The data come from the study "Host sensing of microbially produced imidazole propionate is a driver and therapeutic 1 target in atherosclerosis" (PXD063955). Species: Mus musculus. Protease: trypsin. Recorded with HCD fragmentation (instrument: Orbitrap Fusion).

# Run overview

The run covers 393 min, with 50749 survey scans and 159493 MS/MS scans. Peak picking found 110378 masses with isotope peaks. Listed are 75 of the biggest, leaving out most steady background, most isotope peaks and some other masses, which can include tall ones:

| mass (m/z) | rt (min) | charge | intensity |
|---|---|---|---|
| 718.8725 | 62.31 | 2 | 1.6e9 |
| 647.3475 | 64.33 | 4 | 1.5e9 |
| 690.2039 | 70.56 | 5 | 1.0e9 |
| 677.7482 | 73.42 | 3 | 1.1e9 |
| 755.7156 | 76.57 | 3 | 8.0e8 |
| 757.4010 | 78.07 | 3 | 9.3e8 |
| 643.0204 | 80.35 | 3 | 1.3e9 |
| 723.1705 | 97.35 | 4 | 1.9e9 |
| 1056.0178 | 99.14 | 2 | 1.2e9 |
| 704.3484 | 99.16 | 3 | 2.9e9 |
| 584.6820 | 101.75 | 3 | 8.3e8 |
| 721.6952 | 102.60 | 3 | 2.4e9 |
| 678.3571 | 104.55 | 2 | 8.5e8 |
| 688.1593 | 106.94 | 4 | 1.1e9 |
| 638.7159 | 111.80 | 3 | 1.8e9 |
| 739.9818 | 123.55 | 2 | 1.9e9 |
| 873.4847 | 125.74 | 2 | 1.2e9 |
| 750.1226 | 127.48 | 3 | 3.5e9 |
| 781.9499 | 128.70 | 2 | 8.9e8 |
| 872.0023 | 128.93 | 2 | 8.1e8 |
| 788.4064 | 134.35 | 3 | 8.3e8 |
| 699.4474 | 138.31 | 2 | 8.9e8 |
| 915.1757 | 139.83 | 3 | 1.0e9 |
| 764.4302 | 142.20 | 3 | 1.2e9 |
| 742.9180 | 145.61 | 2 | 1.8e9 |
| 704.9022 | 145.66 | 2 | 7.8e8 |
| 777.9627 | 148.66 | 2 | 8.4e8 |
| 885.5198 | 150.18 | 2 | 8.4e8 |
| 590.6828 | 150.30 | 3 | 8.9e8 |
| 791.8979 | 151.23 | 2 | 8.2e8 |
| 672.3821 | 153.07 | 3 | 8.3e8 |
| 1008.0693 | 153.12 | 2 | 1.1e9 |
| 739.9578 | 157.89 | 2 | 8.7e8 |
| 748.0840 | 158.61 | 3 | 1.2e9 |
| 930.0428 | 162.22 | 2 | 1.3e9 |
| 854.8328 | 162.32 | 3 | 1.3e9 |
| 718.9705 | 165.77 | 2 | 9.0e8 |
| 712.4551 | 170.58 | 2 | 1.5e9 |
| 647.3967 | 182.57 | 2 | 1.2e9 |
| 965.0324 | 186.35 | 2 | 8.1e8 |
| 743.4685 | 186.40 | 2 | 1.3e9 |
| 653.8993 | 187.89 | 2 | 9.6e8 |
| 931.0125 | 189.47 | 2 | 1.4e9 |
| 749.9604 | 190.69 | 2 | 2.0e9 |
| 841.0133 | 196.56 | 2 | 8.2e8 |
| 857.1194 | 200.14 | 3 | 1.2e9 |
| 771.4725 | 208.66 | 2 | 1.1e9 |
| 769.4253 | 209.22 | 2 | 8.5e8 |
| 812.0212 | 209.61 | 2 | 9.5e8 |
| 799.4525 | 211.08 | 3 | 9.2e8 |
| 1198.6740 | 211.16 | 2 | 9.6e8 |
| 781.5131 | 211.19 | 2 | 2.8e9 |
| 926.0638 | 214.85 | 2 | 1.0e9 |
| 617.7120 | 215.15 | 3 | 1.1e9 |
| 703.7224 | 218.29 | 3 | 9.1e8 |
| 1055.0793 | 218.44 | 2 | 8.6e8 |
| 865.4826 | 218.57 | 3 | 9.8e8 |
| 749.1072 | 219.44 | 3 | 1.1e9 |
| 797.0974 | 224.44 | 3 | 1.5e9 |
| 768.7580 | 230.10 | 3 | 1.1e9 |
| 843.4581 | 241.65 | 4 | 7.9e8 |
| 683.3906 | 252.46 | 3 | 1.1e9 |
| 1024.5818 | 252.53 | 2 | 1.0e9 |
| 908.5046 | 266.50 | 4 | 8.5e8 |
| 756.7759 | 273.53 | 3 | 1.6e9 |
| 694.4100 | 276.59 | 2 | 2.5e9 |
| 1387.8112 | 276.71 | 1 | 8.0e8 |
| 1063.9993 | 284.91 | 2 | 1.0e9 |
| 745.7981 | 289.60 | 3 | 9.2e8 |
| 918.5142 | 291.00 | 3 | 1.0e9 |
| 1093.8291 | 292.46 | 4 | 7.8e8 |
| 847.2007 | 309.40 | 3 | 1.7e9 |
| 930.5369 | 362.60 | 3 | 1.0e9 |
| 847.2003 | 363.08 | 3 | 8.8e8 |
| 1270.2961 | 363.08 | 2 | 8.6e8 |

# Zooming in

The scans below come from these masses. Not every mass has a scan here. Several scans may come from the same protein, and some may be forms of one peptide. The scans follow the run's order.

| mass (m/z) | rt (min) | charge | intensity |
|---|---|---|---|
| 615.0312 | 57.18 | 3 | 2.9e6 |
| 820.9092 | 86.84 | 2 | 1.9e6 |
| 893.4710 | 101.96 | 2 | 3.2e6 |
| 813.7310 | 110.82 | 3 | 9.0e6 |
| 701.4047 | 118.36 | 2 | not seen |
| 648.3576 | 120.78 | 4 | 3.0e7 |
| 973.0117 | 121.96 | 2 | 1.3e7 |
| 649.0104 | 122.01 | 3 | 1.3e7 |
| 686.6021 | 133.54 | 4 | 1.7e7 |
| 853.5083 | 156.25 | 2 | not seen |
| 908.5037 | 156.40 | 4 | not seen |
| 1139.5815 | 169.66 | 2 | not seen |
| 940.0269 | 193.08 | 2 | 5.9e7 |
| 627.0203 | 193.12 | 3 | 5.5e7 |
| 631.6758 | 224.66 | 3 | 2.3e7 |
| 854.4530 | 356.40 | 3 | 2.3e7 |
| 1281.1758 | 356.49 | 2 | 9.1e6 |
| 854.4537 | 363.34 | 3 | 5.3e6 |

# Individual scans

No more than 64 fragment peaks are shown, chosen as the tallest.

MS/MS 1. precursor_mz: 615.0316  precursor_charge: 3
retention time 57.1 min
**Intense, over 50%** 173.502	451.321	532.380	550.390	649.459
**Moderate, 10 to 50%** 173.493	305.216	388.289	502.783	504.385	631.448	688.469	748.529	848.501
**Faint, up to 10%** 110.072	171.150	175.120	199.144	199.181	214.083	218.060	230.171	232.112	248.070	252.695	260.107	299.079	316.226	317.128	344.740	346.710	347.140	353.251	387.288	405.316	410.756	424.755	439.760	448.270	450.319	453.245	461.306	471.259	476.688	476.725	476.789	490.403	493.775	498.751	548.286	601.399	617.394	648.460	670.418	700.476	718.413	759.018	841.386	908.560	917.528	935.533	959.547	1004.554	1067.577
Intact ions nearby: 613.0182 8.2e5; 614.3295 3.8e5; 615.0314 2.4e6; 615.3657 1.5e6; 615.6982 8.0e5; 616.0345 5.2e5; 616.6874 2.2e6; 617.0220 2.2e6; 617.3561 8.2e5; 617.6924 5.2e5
Ion assignments: 451.321 is y1; 550.390 is y2; 649.459 is y3; 748.529 is y4; 908.560 is y5; 532.380 is b2; 631.448 is b3; 316.226 is b3++; 688.469 is b4; 344.740 is b4++; 848.501 is b5; 424.755 is b5++; 935.533 is b6; 548.286 is b7++; 917.528 is b6-H2O; 405.316 is a1; 504.385 is a2; 171.150 is internal VV-CO; 199.144 is internal VV; 218.060 is internal GC[Carbamidomethyl]; 232.112 is internal C[Carbamidomethyl]V-CO; 248.070 is internal C[Carbamidomethyl]S; 260.107 is internal C[Carbamidomethyl]V; 317.128 is internal VGC[Carbamidomethyl]; 347.140 is internal SC[Carbamidomethyl]V; 305.216 is cleaved tag
Peptide: K[TMTpro]VVGC[Carbamidomethyl]SC[Carbamidomethyl]VVVK[TMTpro]
Estimated probability: 95%
From: Small ribosomal subunit protein eS12 (Rps12, P63323)

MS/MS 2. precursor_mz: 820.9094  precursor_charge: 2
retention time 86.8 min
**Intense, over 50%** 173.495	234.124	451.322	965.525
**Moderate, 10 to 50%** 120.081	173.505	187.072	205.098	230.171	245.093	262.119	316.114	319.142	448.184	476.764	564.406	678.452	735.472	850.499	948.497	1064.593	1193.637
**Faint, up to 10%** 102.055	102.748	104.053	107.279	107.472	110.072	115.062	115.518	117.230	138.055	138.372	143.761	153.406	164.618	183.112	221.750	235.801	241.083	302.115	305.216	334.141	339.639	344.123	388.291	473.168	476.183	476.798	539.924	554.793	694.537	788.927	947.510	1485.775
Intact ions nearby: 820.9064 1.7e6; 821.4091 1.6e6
Ion assignments: 451.322 is y1; 564.406 is y2; 678.452 is y3; 735.472 is y4; 850.499 is y5; 965.525 is y6; 1064.593 is y7; 1193.637 is y8; 262.119 is b2; 319.142 is b3; 448.184 is b4; 947.510 is y6-H2O; 948.497 is y6-NH3; 245.093 is b2-NH3; 302.115 is b3-NH3; 234.124 is a2; 187.072 is internal GE; 205.098 is internal FG; 316.114 is internal GEE; 334.141 is internal FGE; 102.055 is imm. E; 120.081 is imm. F; 305.216 is cleaved tag
Peptide: NFGEEVDDGNLK[TMTpro]
Estimated probability: 99%
From: Polyadenylate-binding protein (Pabpc4, Q6PHQ9)

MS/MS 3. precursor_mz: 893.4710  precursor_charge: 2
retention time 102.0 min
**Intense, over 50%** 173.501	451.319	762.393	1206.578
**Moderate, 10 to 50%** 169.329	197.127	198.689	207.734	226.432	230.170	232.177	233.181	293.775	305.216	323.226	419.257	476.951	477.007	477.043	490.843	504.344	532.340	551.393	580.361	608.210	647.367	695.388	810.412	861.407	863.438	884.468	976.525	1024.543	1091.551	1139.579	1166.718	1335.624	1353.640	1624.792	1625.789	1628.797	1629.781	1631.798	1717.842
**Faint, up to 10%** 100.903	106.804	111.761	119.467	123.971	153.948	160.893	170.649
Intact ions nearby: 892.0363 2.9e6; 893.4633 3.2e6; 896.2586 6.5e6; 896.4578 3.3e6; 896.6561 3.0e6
Ion assignments: 451.319 is y1; 580.361 is y2; 695.388 is y3; 810.412 is y4; 1024.543 is y6; 1139.579 is y7; 419.257 is b1; 532.340 is b2; 647.367 is b3; 762.393 is b4; 863.438 is b5; 976.525 is b6; 1091.551 is b7; 1206.578 is b8; 1335.624 is b9; 504.344 is a2; 884.468 is precursor-H2O++; 305.216 is cleaved tag
Peptide: [TMTpro]-NLDDTIDDEK[TMTpro]
Estimated probability: 99%
From: Polyadenylate-binding protein (Pabpc4, Q6PHQ9)

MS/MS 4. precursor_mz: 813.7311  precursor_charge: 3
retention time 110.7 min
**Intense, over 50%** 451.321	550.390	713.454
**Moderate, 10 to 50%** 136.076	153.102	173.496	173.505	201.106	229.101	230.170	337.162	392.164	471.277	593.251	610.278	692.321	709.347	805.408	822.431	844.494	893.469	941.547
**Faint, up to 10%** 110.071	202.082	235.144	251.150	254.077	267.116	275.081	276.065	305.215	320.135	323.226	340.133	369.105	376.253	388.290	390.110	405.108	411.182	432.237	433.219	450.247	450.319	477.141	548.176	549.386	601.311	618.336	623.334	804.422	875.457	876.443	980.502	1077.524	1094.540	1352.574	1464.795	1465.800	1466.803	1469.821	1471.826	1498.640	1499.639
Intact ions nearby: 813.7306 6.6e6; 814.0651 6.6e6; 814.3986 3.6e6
Ion assignments: 451.321 is y1; 550.390 is y2; 713.454 is y3; 844.494 is y4; 941.547 is y5; 471.277 is y5++; 337.162 is b3; 450.247 is b4; 610.278 is b5; 709.347 is b6; 822.431 is b7; 893.469 is b8; 980.502 is b9; 1094.540 is b10; 1498.640 is b13; 320.135 is b3-NH3; 432.237 is b4-H2O; 433.219 is b4-NH3; 593.251 is b5-NH3; 692.321 is b6-NH3; 804.422 is b7-H2O; 805.408 is b7-NH3; 875.457 is b8-H2O; 876.443 is b8-NH3; 1077.524 is b10-NH3; 1352.574 is b12-NH3; 201.106 is internal PM-CO; 202.082 is internal SN; 229.101 is internal PM; 251.150 is internal HL; 275.081 is internal NC[Carbamidomethyl]; 276.065 is internal C[Carbamidomethyl]D; 390.110 is internal NC[Carbamidomethyl]D; 392.164 is internal PMY; 405.108 is internal C[Carbamidomethyl]DE; 411.182 is internal HLC[Carbamidomethyl]; 477.141 is internal SNC[Carbamidomethyl]D; 110.071 is imm. H; 136.076 is imm. Y; 305.215 is cleaved tag; 1499.639 is b13 13C
Peptide: QAHLC[Carbamidomethyl]VLASNC[Carbamidomethyl]DEPMYVK[TMTpro]
Estimated probability: 99%
From: Small ribosomal subunit protein eS12 (Rps12, P63323)

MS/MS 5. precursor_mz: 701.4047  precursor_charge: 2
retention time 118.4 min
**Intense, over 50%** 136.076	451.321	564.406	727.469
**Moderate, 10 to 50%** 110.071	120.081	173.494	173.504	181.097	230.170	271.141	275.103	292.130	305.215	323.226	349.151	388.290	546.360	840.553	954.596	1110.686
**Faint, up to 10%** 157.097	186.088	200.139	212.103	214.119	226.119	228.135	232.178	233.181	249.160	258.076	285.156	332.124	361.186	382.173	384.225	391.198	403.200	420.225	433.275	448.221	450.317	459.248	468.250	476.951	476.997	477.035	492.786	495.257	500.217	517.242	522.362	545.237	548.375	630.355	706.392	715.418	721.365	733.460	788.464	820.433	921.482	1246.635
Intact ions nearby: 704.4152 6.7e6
Ion assignments: 451.321 is y1; 564.406 is y2; 727.469 is y3; 840.553 is y4; 954.596 is y5; 1110.686 is y7; 292.130 is b2; 349.151 is b3; 448.221 is b4; 275.103 is b2-NH3; 332.124 is b3-NH3; 545.237 is b5-NH3; 420.225 is a4; 157.097 is internal GV; 186.088 is internal QG; 200.139 is internal NL-CO; 214.119 is internal VN; 228.135 is internal NL; 271.141 is internal GVN; 285.156 is internal QGV; 384.225 is internal GVNL; 391.198 is internal NLY; 136.076 is imm. Y; 305.215 is cleaved tag
Peptide: YQGVNLYIK[TMTpro]
Estimated probability: 99%
From: Polyadenylate-binding protein (Pabpc4, Q6PHQ9)

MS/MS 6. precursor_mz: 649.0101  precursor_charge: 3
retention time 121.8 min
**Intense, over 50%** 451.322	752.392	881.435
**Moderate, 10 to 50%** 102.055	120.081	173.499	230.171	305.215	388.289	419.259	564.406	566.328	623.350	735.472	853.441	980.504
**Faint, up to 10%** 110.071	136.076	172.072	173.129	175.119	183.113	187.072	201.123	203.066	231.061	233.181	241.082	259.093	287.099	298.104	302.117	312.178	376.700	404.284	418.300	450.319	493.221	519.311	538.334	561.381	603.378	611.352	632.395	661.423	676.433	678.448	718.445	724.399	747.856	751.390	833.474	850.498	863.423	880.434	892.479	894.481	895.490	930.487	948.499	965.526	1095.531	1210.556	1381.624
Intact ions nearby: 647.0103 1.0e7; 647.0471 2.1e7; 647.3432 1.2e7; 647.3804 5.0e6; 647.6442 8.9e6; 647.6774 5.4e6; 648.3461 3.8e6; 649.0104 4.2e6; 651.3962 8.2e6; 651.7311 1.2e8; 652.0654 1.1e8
Relative to scan 2, the neutral mass is about 304.20 Da heavier. The peaks in common include that scan's y1, y2, y3, y4, y5 and y6. Shifted by that mass: scan 2's b2 to 566.328, b3 to 623.350, b4 to 752.392.
Ion assignments: 451.322 is y1; 564.406 is y2; 678.448 is y3; 735.472 is y4; 850.498 is y5; 965.526 is y6; 419.259 is b1; 566.328 is b2; 623.350 is b3; 752.392 is b4; 881.435 is b5; 980.504 is b6; 1095.531 is b7; 1210.556 is b8; 1381.624 is b10; 661.423 is y3-NH3; 718.445 is y4-NH3; 833.474 is y5-NH3; 948.499 is y6-NH3; 863.423 is b5-H2O; 538.334 is a2; 724.399 is a4; 853.441 is a5; 172.072 is internal GN; 187.072 is internal GE; 203.066 is internal DD-CO; 231.061 is internal DD; 241.082 is internal EE-H2O; 259.093 is internal EE; 287.099 is internal DGN; 102.055 is imm. E; 120.081 is imm. F; 305.215 is cleaved tag
Peptide: [TMTpro]-NFGEEVDDGNLK[TMTpro]
Estimated probability: 99%
From: Polyadenylate-binding protein (Pabpc4, Q6PHQ9)

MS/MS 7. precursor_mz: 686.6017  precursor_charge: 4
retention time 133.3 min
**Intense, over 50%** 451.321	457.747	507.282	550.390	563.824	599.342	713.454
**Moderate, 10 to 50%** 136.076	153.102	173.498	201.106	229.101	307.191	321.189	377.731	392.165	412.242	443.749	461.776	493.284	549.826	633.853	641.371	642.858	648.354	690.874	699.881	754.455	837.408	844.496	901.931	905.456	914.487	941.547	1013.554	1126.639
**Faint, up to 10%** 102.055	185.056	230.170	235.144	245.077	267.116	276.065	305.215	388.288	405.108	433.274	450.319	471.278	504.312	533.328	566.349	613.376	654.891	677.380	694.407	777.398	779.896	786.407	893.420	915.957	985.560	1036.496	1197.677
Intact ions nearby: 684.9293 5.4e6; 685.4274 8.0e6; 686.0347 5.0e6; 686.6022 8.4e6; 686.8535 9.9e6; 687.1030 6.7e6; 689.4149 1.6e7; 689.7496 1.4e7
Relative to scan 4, this peptide measures about 304.21 Da heavier. Recurring here: that scan's y1, y2, y3, y4, y5 and y5++. Moved by the same mass: that scan's b3 to 641.371, b4 to 754.455, b5 to 914.487, b6 to 1013.554, b7 to 1126.639.
Ion assignments: 451.321 is y1; 550.390 is y2; 713.454 is y3; 844.496 is y4; 941.547 is y5; 471.278 is y5++; 433.274 is b1; 504.312 is b2; 641.371 is b3; 321.189 is b3++; 754.455 is b4; 377.731 is b4++; 914.487 is b5; 457.747 is b5++; 1013.554 is b6; 507.282 is b6++; 1126.639 is b7; 563.824 is b7++; 1197.677 is b8; 599.342 is b8++; 642.858 is b9++; 699.881 is b10++; 779.896 is b11++; 837.408 is b12++; 901.931 is b13++; 633.853 is b9-H2O++; 690.874 is b10-H2O++; 893.420 is b13-NH3++; 613.376 is a3; 985.560 is a6; 201.106 is internal PM-CO; 229.101 is internal PM; 245.077 is internal DE; 276.065 is internal C[Carbamidomethyl]D; 392.165 is internal PMY; 405.108 is internal C[Carbamidomethyl]DE; 102.055 is imm. E; 136.076 is imm. Y; 305.215 is cleaved tag
Peptide: [TMTpro]-QAHLC[Carbamidomethyl]VLASNC[Carbamidomethyl]DEPMYVK[TMTpro]
Estimated probability: 99%
From: Small ribosomal subunit protein eS12 (Rps12, P63323)

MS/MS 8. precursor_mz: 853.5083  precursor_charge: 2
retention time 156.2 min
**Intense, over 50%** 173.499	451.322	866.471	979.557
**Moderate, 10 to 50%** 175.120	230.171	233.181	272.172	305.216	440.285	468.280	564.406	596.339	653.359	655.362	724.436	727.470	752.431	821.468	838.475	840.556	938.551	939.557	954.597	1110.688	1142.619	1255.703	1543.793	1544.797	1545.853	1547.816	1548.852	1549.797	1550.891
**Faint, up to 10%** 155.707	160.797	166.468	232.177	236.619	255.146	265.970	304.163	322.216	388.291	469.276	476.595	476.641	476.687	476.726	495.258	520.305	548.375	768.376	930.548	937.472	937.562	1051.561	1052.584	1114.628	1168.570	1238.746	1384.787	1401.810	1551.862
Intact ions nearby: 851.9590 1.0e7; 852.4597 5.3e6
Against scan 5, the neutral mass is about 304.21 Da heavier. The peaks in common include that scan's y1, y2, y3, y4, y5 and y7. Moved by the same mass: that scan's b2 to 596.339, b3 to 653.359, b4 to 752.431.
Ion assignments: 451.322 is y1; 564.406 is y2; 727.470 is y3; 840.556 is y4; 954.597 is y5; 1110.688 is y7; 1238.746 is y8; 468.280 is b1; 596.339 is b2; 653.359 is b3; 752.431 is b4; 866.471 is b5; 979.557 is b6; 1142.619 is b7; 1255.703 is b8; 937.562 is y5-NH3; 440.285 is a1; 724.436 is a4; 838.475 is a5; 1114.628 is a7; 305.216 is cleaved tag
Peptide: [TMTpro]-YQGVNLYIK[TMTpro]
Estimated probability: 99%
From: Polyadenylate-binding protein (Pabpc4, Q6PHQ9)

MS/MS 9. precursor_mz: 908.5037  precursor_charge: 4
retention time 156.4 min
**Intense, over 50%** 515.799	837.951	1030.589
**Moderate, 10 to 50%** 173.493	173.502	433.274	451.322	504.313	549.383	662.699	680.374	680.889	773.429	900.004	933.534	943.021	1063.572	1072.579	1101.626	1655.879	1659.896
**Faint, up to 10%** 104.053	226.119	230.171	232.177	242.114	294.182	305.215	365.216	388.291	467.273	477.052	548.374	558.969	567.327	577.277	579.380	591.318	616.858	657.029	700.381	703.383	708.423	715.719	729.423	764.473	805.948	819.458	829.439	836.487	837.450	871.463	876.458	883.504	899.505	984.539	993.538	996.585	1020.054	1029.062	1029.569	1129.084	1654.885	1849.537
Ion assignments: 451.322 is y1; 579.380 is y2; 708.423 is y3; 836.487 is y4; 933.534 is y5; 467.273 is y5++; 1030.589 is y6; 515.799 is y6++; 1101.626 is y7; 433.274 is b1; 504.313 is b2; 729.423 is b4; 996.585 is b7; 567.327 is b8++; 616.858 is b9++; 680.889 is b10++; 773.429 is b12++; 837.951 is b13++; 943.021 is b15++; 993.538 is b16++; 1029.062 is b17++; 1072.579 is b18++; 819.458 is y4-NH3; 829.439 is b13-NH3++; 984.539 is b16-H2O++; 1020.054 is b17-H2O++; 1063.572 is b18-H2O++; 1129.084 is b19-H2O++; 226.119 is internal PQ; 104.053 is imm. M; 305.215 is cleaved tag; 1029.569 is b17++ 13C
Peptide: [TMTpro]-QAPQPAVHVQGQEPLTASMLAAAPPQEQK[TMTpro]
Estimated probability: 90%
From: Polyadenylate-binding protein (Pabpc4, Q6PHQ9)

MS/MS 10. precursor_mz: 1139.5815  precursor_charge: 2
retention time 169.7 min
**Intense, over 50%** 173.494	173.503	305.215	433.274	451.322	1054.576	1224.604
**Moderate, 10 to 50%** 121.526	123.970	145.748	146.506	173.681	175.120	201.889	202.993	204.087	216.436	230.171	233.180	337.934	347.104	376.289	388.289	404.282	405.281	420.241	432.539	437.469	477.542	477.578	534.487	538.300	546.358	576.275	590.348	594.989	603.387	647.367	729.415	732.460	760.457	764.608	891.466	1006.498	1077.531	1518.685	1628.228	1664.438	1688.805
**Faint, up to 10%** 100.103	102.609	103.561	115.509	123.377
Ion assignments: 451.322 is y1; 729.415 is y3; 1054.576 is y6; 433.274 is b1; 546.358 is b2; 891.466 is b5; 1006.498 is b6; 1077.531 is b7; 1224.604 is b8; 405.281 is a1; 305.215 is cleaved tag
Peptide: [TMTpro]-QLGC[Carbamidomethyl]QDAFPEVYDK[TMTpro]
Estimated probability: 90%
From: Delta(24)-sterol reductase (Dhcr24, Q8VCH6)

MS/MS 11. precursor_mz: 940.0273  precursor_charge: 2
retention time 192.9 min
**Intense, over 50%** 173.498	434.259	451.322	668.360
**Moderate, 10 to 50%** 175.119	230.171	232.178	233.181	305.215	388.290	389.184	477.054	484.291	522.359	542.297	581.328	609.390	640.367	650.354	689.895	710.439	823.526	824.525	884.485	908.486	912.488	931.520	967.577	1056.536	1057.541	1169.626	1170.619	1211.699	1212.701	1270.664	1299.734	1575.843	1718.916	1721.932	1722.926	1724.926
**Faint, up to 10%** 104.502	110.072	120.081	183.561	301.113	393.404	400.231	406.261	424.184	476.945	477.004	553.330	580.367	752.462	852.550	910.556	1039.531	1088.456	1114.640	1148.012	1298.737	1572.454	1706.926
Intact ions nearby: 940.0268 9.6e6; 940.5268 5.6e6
Ion assignments: 451.322 is y1; 522.359 is y2; 609.390 is y3; 710.439 is y4; 823.526 is y5; 910.556 is y6; 967.577 is y7; 484.291 is y7++; 1114.640 is y8; 1211.699 is y9; 1298.737 is y10; 434.259 is b1; 581.328 is b2; 668.360 is b3; 912.488 is b5; 1056.536 is b7; 1169.626 is b8; 1270.664 is b9; 650.354 is b3-H2O; 406.261 is a1; 553.330 is a2; 640.367 is a3; 884.485 is a5; 931.520 is precursor-NH3++; 389.184 is internal SPFG; 120.081 is imm. F; 305.215 is cleaved tag; 1057.541 is b7 13C; 1212.701 is y9 13C; 1299.734 is y10 13C
Peptide: [TMTpro]-EFSPFGSITSAK[TMTpro]
Estimated probability: 99%
From: Polyadenylate-binding protein (Pabpc4, Q6PHQ9)

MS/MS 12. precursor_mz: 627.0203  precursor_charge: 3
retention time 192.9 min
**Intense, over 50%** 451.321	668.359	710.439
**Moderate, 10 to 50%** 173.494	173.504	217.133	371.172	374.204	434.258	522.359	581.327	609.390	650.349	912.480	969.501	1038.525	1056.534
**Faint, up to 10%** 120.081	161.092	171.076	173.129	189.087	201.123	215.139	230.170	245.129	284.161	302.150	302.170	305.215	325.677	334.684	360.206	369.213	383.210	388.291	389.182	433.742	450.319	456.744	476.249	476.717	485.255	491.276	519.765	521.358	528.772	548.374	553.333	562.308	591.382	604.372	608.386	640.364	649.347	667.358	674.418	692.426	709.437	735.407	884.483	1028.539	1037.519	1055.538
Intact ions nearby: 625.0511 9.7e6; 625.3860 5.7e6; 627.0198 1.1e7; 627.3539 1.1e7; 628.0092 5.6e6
Same neutral mass as scan 11, in a different charge state and at about the same time. Recurring here: that scan's b2, b3, b5, b7, y1, y2, y3 and y4.
Ion assignments: 451.321 is y1; 522.359 is y2; 609.390 is y3; 710.439 is y4; 434.258 is b1; 581.327 is b2; 668.359 is b3; 912.480 is b5; 969.501 is b6; 1056.534 is b7; 591.382 is y3-H2O; 692.426 is y4-H2O; 650.349 is b3-H2O; 1038.525 is b7-H2O; 553.333 is a2; 640.364 is a3; 884.483 is a5; 1028.539 is a7; 161.092 is internal TS-CO; 171.076 is internal TS-H2O; 173.129 is internal SI-CO; 189.087 is internal TS; 201.123 is internal SI; 215.139 is internal IT; 217.133 is internal PF-CO; 245.129 is internal PF; 284.161 is internal SIT-H2O; 302.150 is internal PFG; 302.170 is internal SIT; 389.182 is internal SPFG; 120.081 is imm. F; 305.215 is cleaved tag
Peptide: [TMTpro]-EFSPFGSITSAK[TMTpro]
Estimated probability: 99%
From: Polyadenylate-binding protein (Pabpc4, Q6PHQ9)

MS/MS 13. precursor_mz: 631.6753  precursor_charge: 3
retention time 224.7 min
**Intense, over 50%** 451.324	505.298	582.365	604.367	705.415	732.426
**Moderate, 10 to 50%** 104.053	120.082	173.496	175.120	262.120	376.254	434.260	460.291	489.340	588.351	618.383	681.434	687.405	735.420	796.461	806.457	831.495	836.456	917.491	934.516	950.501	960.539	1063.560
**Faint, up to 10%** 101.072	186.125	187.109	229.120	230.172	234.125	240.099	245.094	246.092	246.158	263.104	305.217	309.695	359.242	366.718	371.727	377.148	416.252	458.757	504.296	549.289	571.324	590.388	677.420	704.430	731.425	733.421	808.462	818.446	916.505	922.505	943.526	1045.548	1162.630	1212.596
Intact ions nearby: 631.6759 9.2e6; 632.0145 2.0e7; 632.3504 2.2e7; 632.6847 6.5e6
Ion assignments: 451.324 is y1; 582.365 is y2; 681.434 is y3; 796.461 is y4; 943.526 is y5; 376.254 is b1; 489.340 is b2; 604.367 is b3; 705.415 is b4; 836.456 is b5; 950.501 is b6; 1212.596 is b8; 687.405 is b4-H2O; 818.446 is b5-H2O; 677.420 is a4; 808.462 is a5; 922.505 is a6; 229.120 is internal LD; 234.125 is internal NF-CO; 246.092 is internal MN; 262.120 is internal NF; 263.104 is internal FD; 377.148 is internal NFD; 104.053 is imm. M; 120.082 is imm. F; 305.217 is cleaved tag
Peptide: [TMTpro]-ALDTMNFDVMK[TMTpro]
Estimated probability: 99%
From: Polyadenylate-binding protein (Pabpc4, Q6PHQ9)
Probable co-eluting peptide: [TMTpro]-EAINVEQAFQTIAR, charge 3, m/z 632.02; its peaks: 175.120 is y1; 246.158 is y2; 359.242 is y3; 460.291 is y4; 505.298 is b2; 588.351 is y5; 618.383 is b3; 732.426 is b4; 735.420 is y6; 806.457 is y7; 831.495 is b5; 934.516 is y8; 960.539 is b6; 1063.560 is y9; 1162.630 is y10

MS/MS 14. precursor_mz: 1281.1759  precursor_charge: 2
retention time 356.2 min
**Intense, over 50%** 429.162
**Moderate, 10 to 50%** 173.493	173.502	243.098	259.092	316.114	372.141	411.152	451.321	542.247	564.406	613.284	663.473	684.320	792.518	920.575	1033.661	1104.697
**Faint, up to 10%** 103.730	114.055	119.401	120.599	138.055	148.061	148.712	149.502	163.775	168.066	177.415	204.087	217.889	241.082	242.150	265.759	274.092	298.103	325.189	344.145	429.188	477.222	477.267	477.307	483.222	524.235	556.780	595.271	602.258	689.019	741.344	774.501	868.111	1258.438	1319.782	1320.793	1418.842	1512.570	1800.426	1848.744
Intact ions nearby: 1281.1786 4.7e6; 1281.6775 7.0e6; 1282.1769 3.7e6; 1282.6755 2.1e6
Ion assignments: 451.321 is y1; 564.406 is y2; 663.473 is y3; 792.518 is y4; 920.575 is y5; 1033.661 is y6; 1104.697 is y7; 1319.782 is y9; 114.055 is b1; 243.098 is b2; 372.141 is b3; 429.162 is b4; 542.247 is b5; 613.284 is b6; 684.320 is b7; 741.344 is b8; 774.501 is y4-H2O; 411.152 is b4-H2O; 524.235 is b5-H2O; 595.271 is b6-H2O; 344.145 is a3; 241.082 is internal EE-H2O; 242.150 is internal LQ; 259.092 is internal EE; 298.103 is internal EEG-H2O; 316.114 is internal EEG; 1320.793 is y9 13C
Peptide: [Acetyl]-AEEGIAAGGVMDVNTALQEVLK[TMTpro]
Estimated probability: 99%
From: Small ribosomal subunit protein eS12 (Rps12, P63323)

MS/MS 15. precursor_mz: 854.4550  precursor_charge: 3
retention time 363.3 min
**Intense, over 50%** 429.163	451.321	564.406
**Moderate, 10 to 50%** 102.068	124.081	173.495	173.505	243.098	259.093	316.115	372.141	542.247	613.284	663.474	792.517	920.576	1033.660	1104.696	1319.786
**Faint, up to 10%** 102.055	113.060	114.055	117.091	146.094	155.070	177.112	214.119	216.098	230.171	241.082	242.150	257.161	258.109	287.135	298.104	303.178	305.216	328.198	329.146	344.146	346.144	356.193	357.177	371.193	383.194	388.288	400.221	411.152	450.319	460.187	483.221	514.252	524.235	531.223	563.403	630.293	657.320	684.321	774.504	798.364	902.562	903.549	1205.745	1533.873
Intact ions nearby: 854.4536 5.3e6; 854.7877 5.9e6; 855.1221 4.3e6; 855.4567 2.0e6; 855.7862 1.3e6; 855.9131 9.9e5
The same neutral mass as scan 14, at another charge, but 7 min later. Shared peaks include scan 14's y1, y2, y3, y4, y5, y6, y7 and y9.
Ion assignments: 451.321 is y1; 564.406 is y2; 663.474 is y3; 792.517 is y4; 920.576 is y5; 1033.660 is y6; 1104.696 is y7; 1205.745 is y8; 1319.786 is y9; 1533.873 is y11; 114.055 is b1; 243.098 is b2; 372.141 is b3; 429.163 is b4; 542.247 is b5; 613.284 is b6; 684.321 is b7; 798.364 is b9; 774.504 is y4-H2O; 902.562 is y5-H2O; 903.549 is y5-NH3; 411.152 is b4-H2O; 524.235 is b5-H2O; 344.146 is a3; 514.252 is a5; 214.119 is internal VN; 216.098 is internal NT; 241.082 is internal EE-H2O; 242.150 is internal LQ; 258.109 is internal QE; 259.093 is internal EE; 287.135 is internal NTA; 298.104 is internal EEG-H2O; 316.115 is internal EEG; 329.146 is internal DVN; 346.144 is internal VMD; 357.177 is internal QEV; 371.193 is internal LQE; 400.221 is internal NTAL; 460.187 is internal MDVN; 102.055 is imm. E; 305.216 is cleaved tag
Peptide: [Acetyl]-AEEGIAAGGVMDVNTALQEVLK[TMTpro]
Estimated probability: 99%
From: Small ribosomal subunit protein eS12 (Rps12, P63323)

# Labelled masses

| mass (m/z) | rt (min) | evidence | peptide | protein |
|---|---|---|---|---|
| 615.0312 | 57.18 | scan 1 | K[TMTpro]VVGC[Carbamidomethyl]SC[Carbamidomethyl]VVVK[TMTpro] | Rps12 |
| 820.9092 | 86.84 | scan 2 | NFGEEVDDGNLK[TMTpro] | Pabpc4 |
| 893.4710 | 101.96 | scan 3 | [TMTpro]-NLDDTIDDEK[TMTpro] | Pabpc4 |
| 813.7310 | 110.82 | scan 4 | QAHLC[Carbamidomethyl]VLASNC[Carbamidomethyl]DEPMYVK[TMTpro] | Rps12 |
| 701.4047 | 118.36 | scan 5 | YQGVNLYIK[TMTpro] | Pabpc4 |
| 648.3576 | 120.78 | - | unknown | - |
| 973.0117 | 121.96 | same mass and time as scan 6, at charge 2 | [TMTpro]-NFGEEVDDGNLK[TMTpro] | Pabpc4 |
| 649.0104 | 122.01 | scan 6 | [TMTpro]-NFGEEVDDGNLK[TMTpro] | Pabpc4 |
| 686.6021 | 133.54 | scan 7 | [TMTpro]-QAHLC[Carbamidomethyl]VLASNC[Carbamidomethyl]DEPMYVK[TMTpro] | Rps12 |
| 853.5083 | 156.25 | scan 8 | [TMTpro]-YQGVNLYIK[TMTpro] | Pabpc4 |
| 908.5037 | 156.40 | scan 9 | [TMTpro]-QAPQPAVHVQGQEPLTASMLAAAPPQEQK[TMTpro] | Pabpc4 |
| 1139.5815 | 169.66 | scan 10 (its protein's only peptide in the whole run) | [TMTpro]-QLGC[Carbamidomethyl]QDAFPEVYDK[TMTpro] | Dhcr24 (rests on one peptide) |
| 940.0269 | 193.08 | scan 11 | [TMTpro]-EFSPFGSITSAK[TMTpro] | Pabpc4 |
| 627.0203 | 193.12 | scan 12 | [TMTpro]-EFSPFGSITSAK[TMTpro] | Pabpc4 |
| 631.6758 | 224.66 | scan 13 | [TMTpro]-ALDTMNFDVMK[TMTpro] | Pabpc4 |
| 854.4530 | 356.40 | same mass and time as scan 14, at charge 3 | [Acetyl]-AEEGIAAGGVMDVNTALQEVLK[TMTpro] | Rps12 |
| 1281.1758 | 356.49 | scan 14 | [Acetyl]-AEEGIAAGGVMDVNTALQEVLK[TMTpro] | Rps12 |
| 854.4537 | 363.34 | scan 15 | [Acetyl]-AEEGIAAGGVMDVNTALQEVLK[TMTpro] | Rps12 |

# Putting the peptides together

- Scans 1, 4, 7, 14 and 15: 3 peptides of Small ribosomal subunit protein eS12 (Rps12, P63323). These scans cover residues 2-23, 46-63 and 102-112 of its 132 residues.
- Scans 2, 3, 5, 6, 8, 9, 11, 12 and 13: 6 peptides of Polyadenylate-binding protein (Pabpc4, Q6PHQ9). These scans cover residues 68-78, 197-208, 291-309, 313-324 and 556-584 of its 660 residues.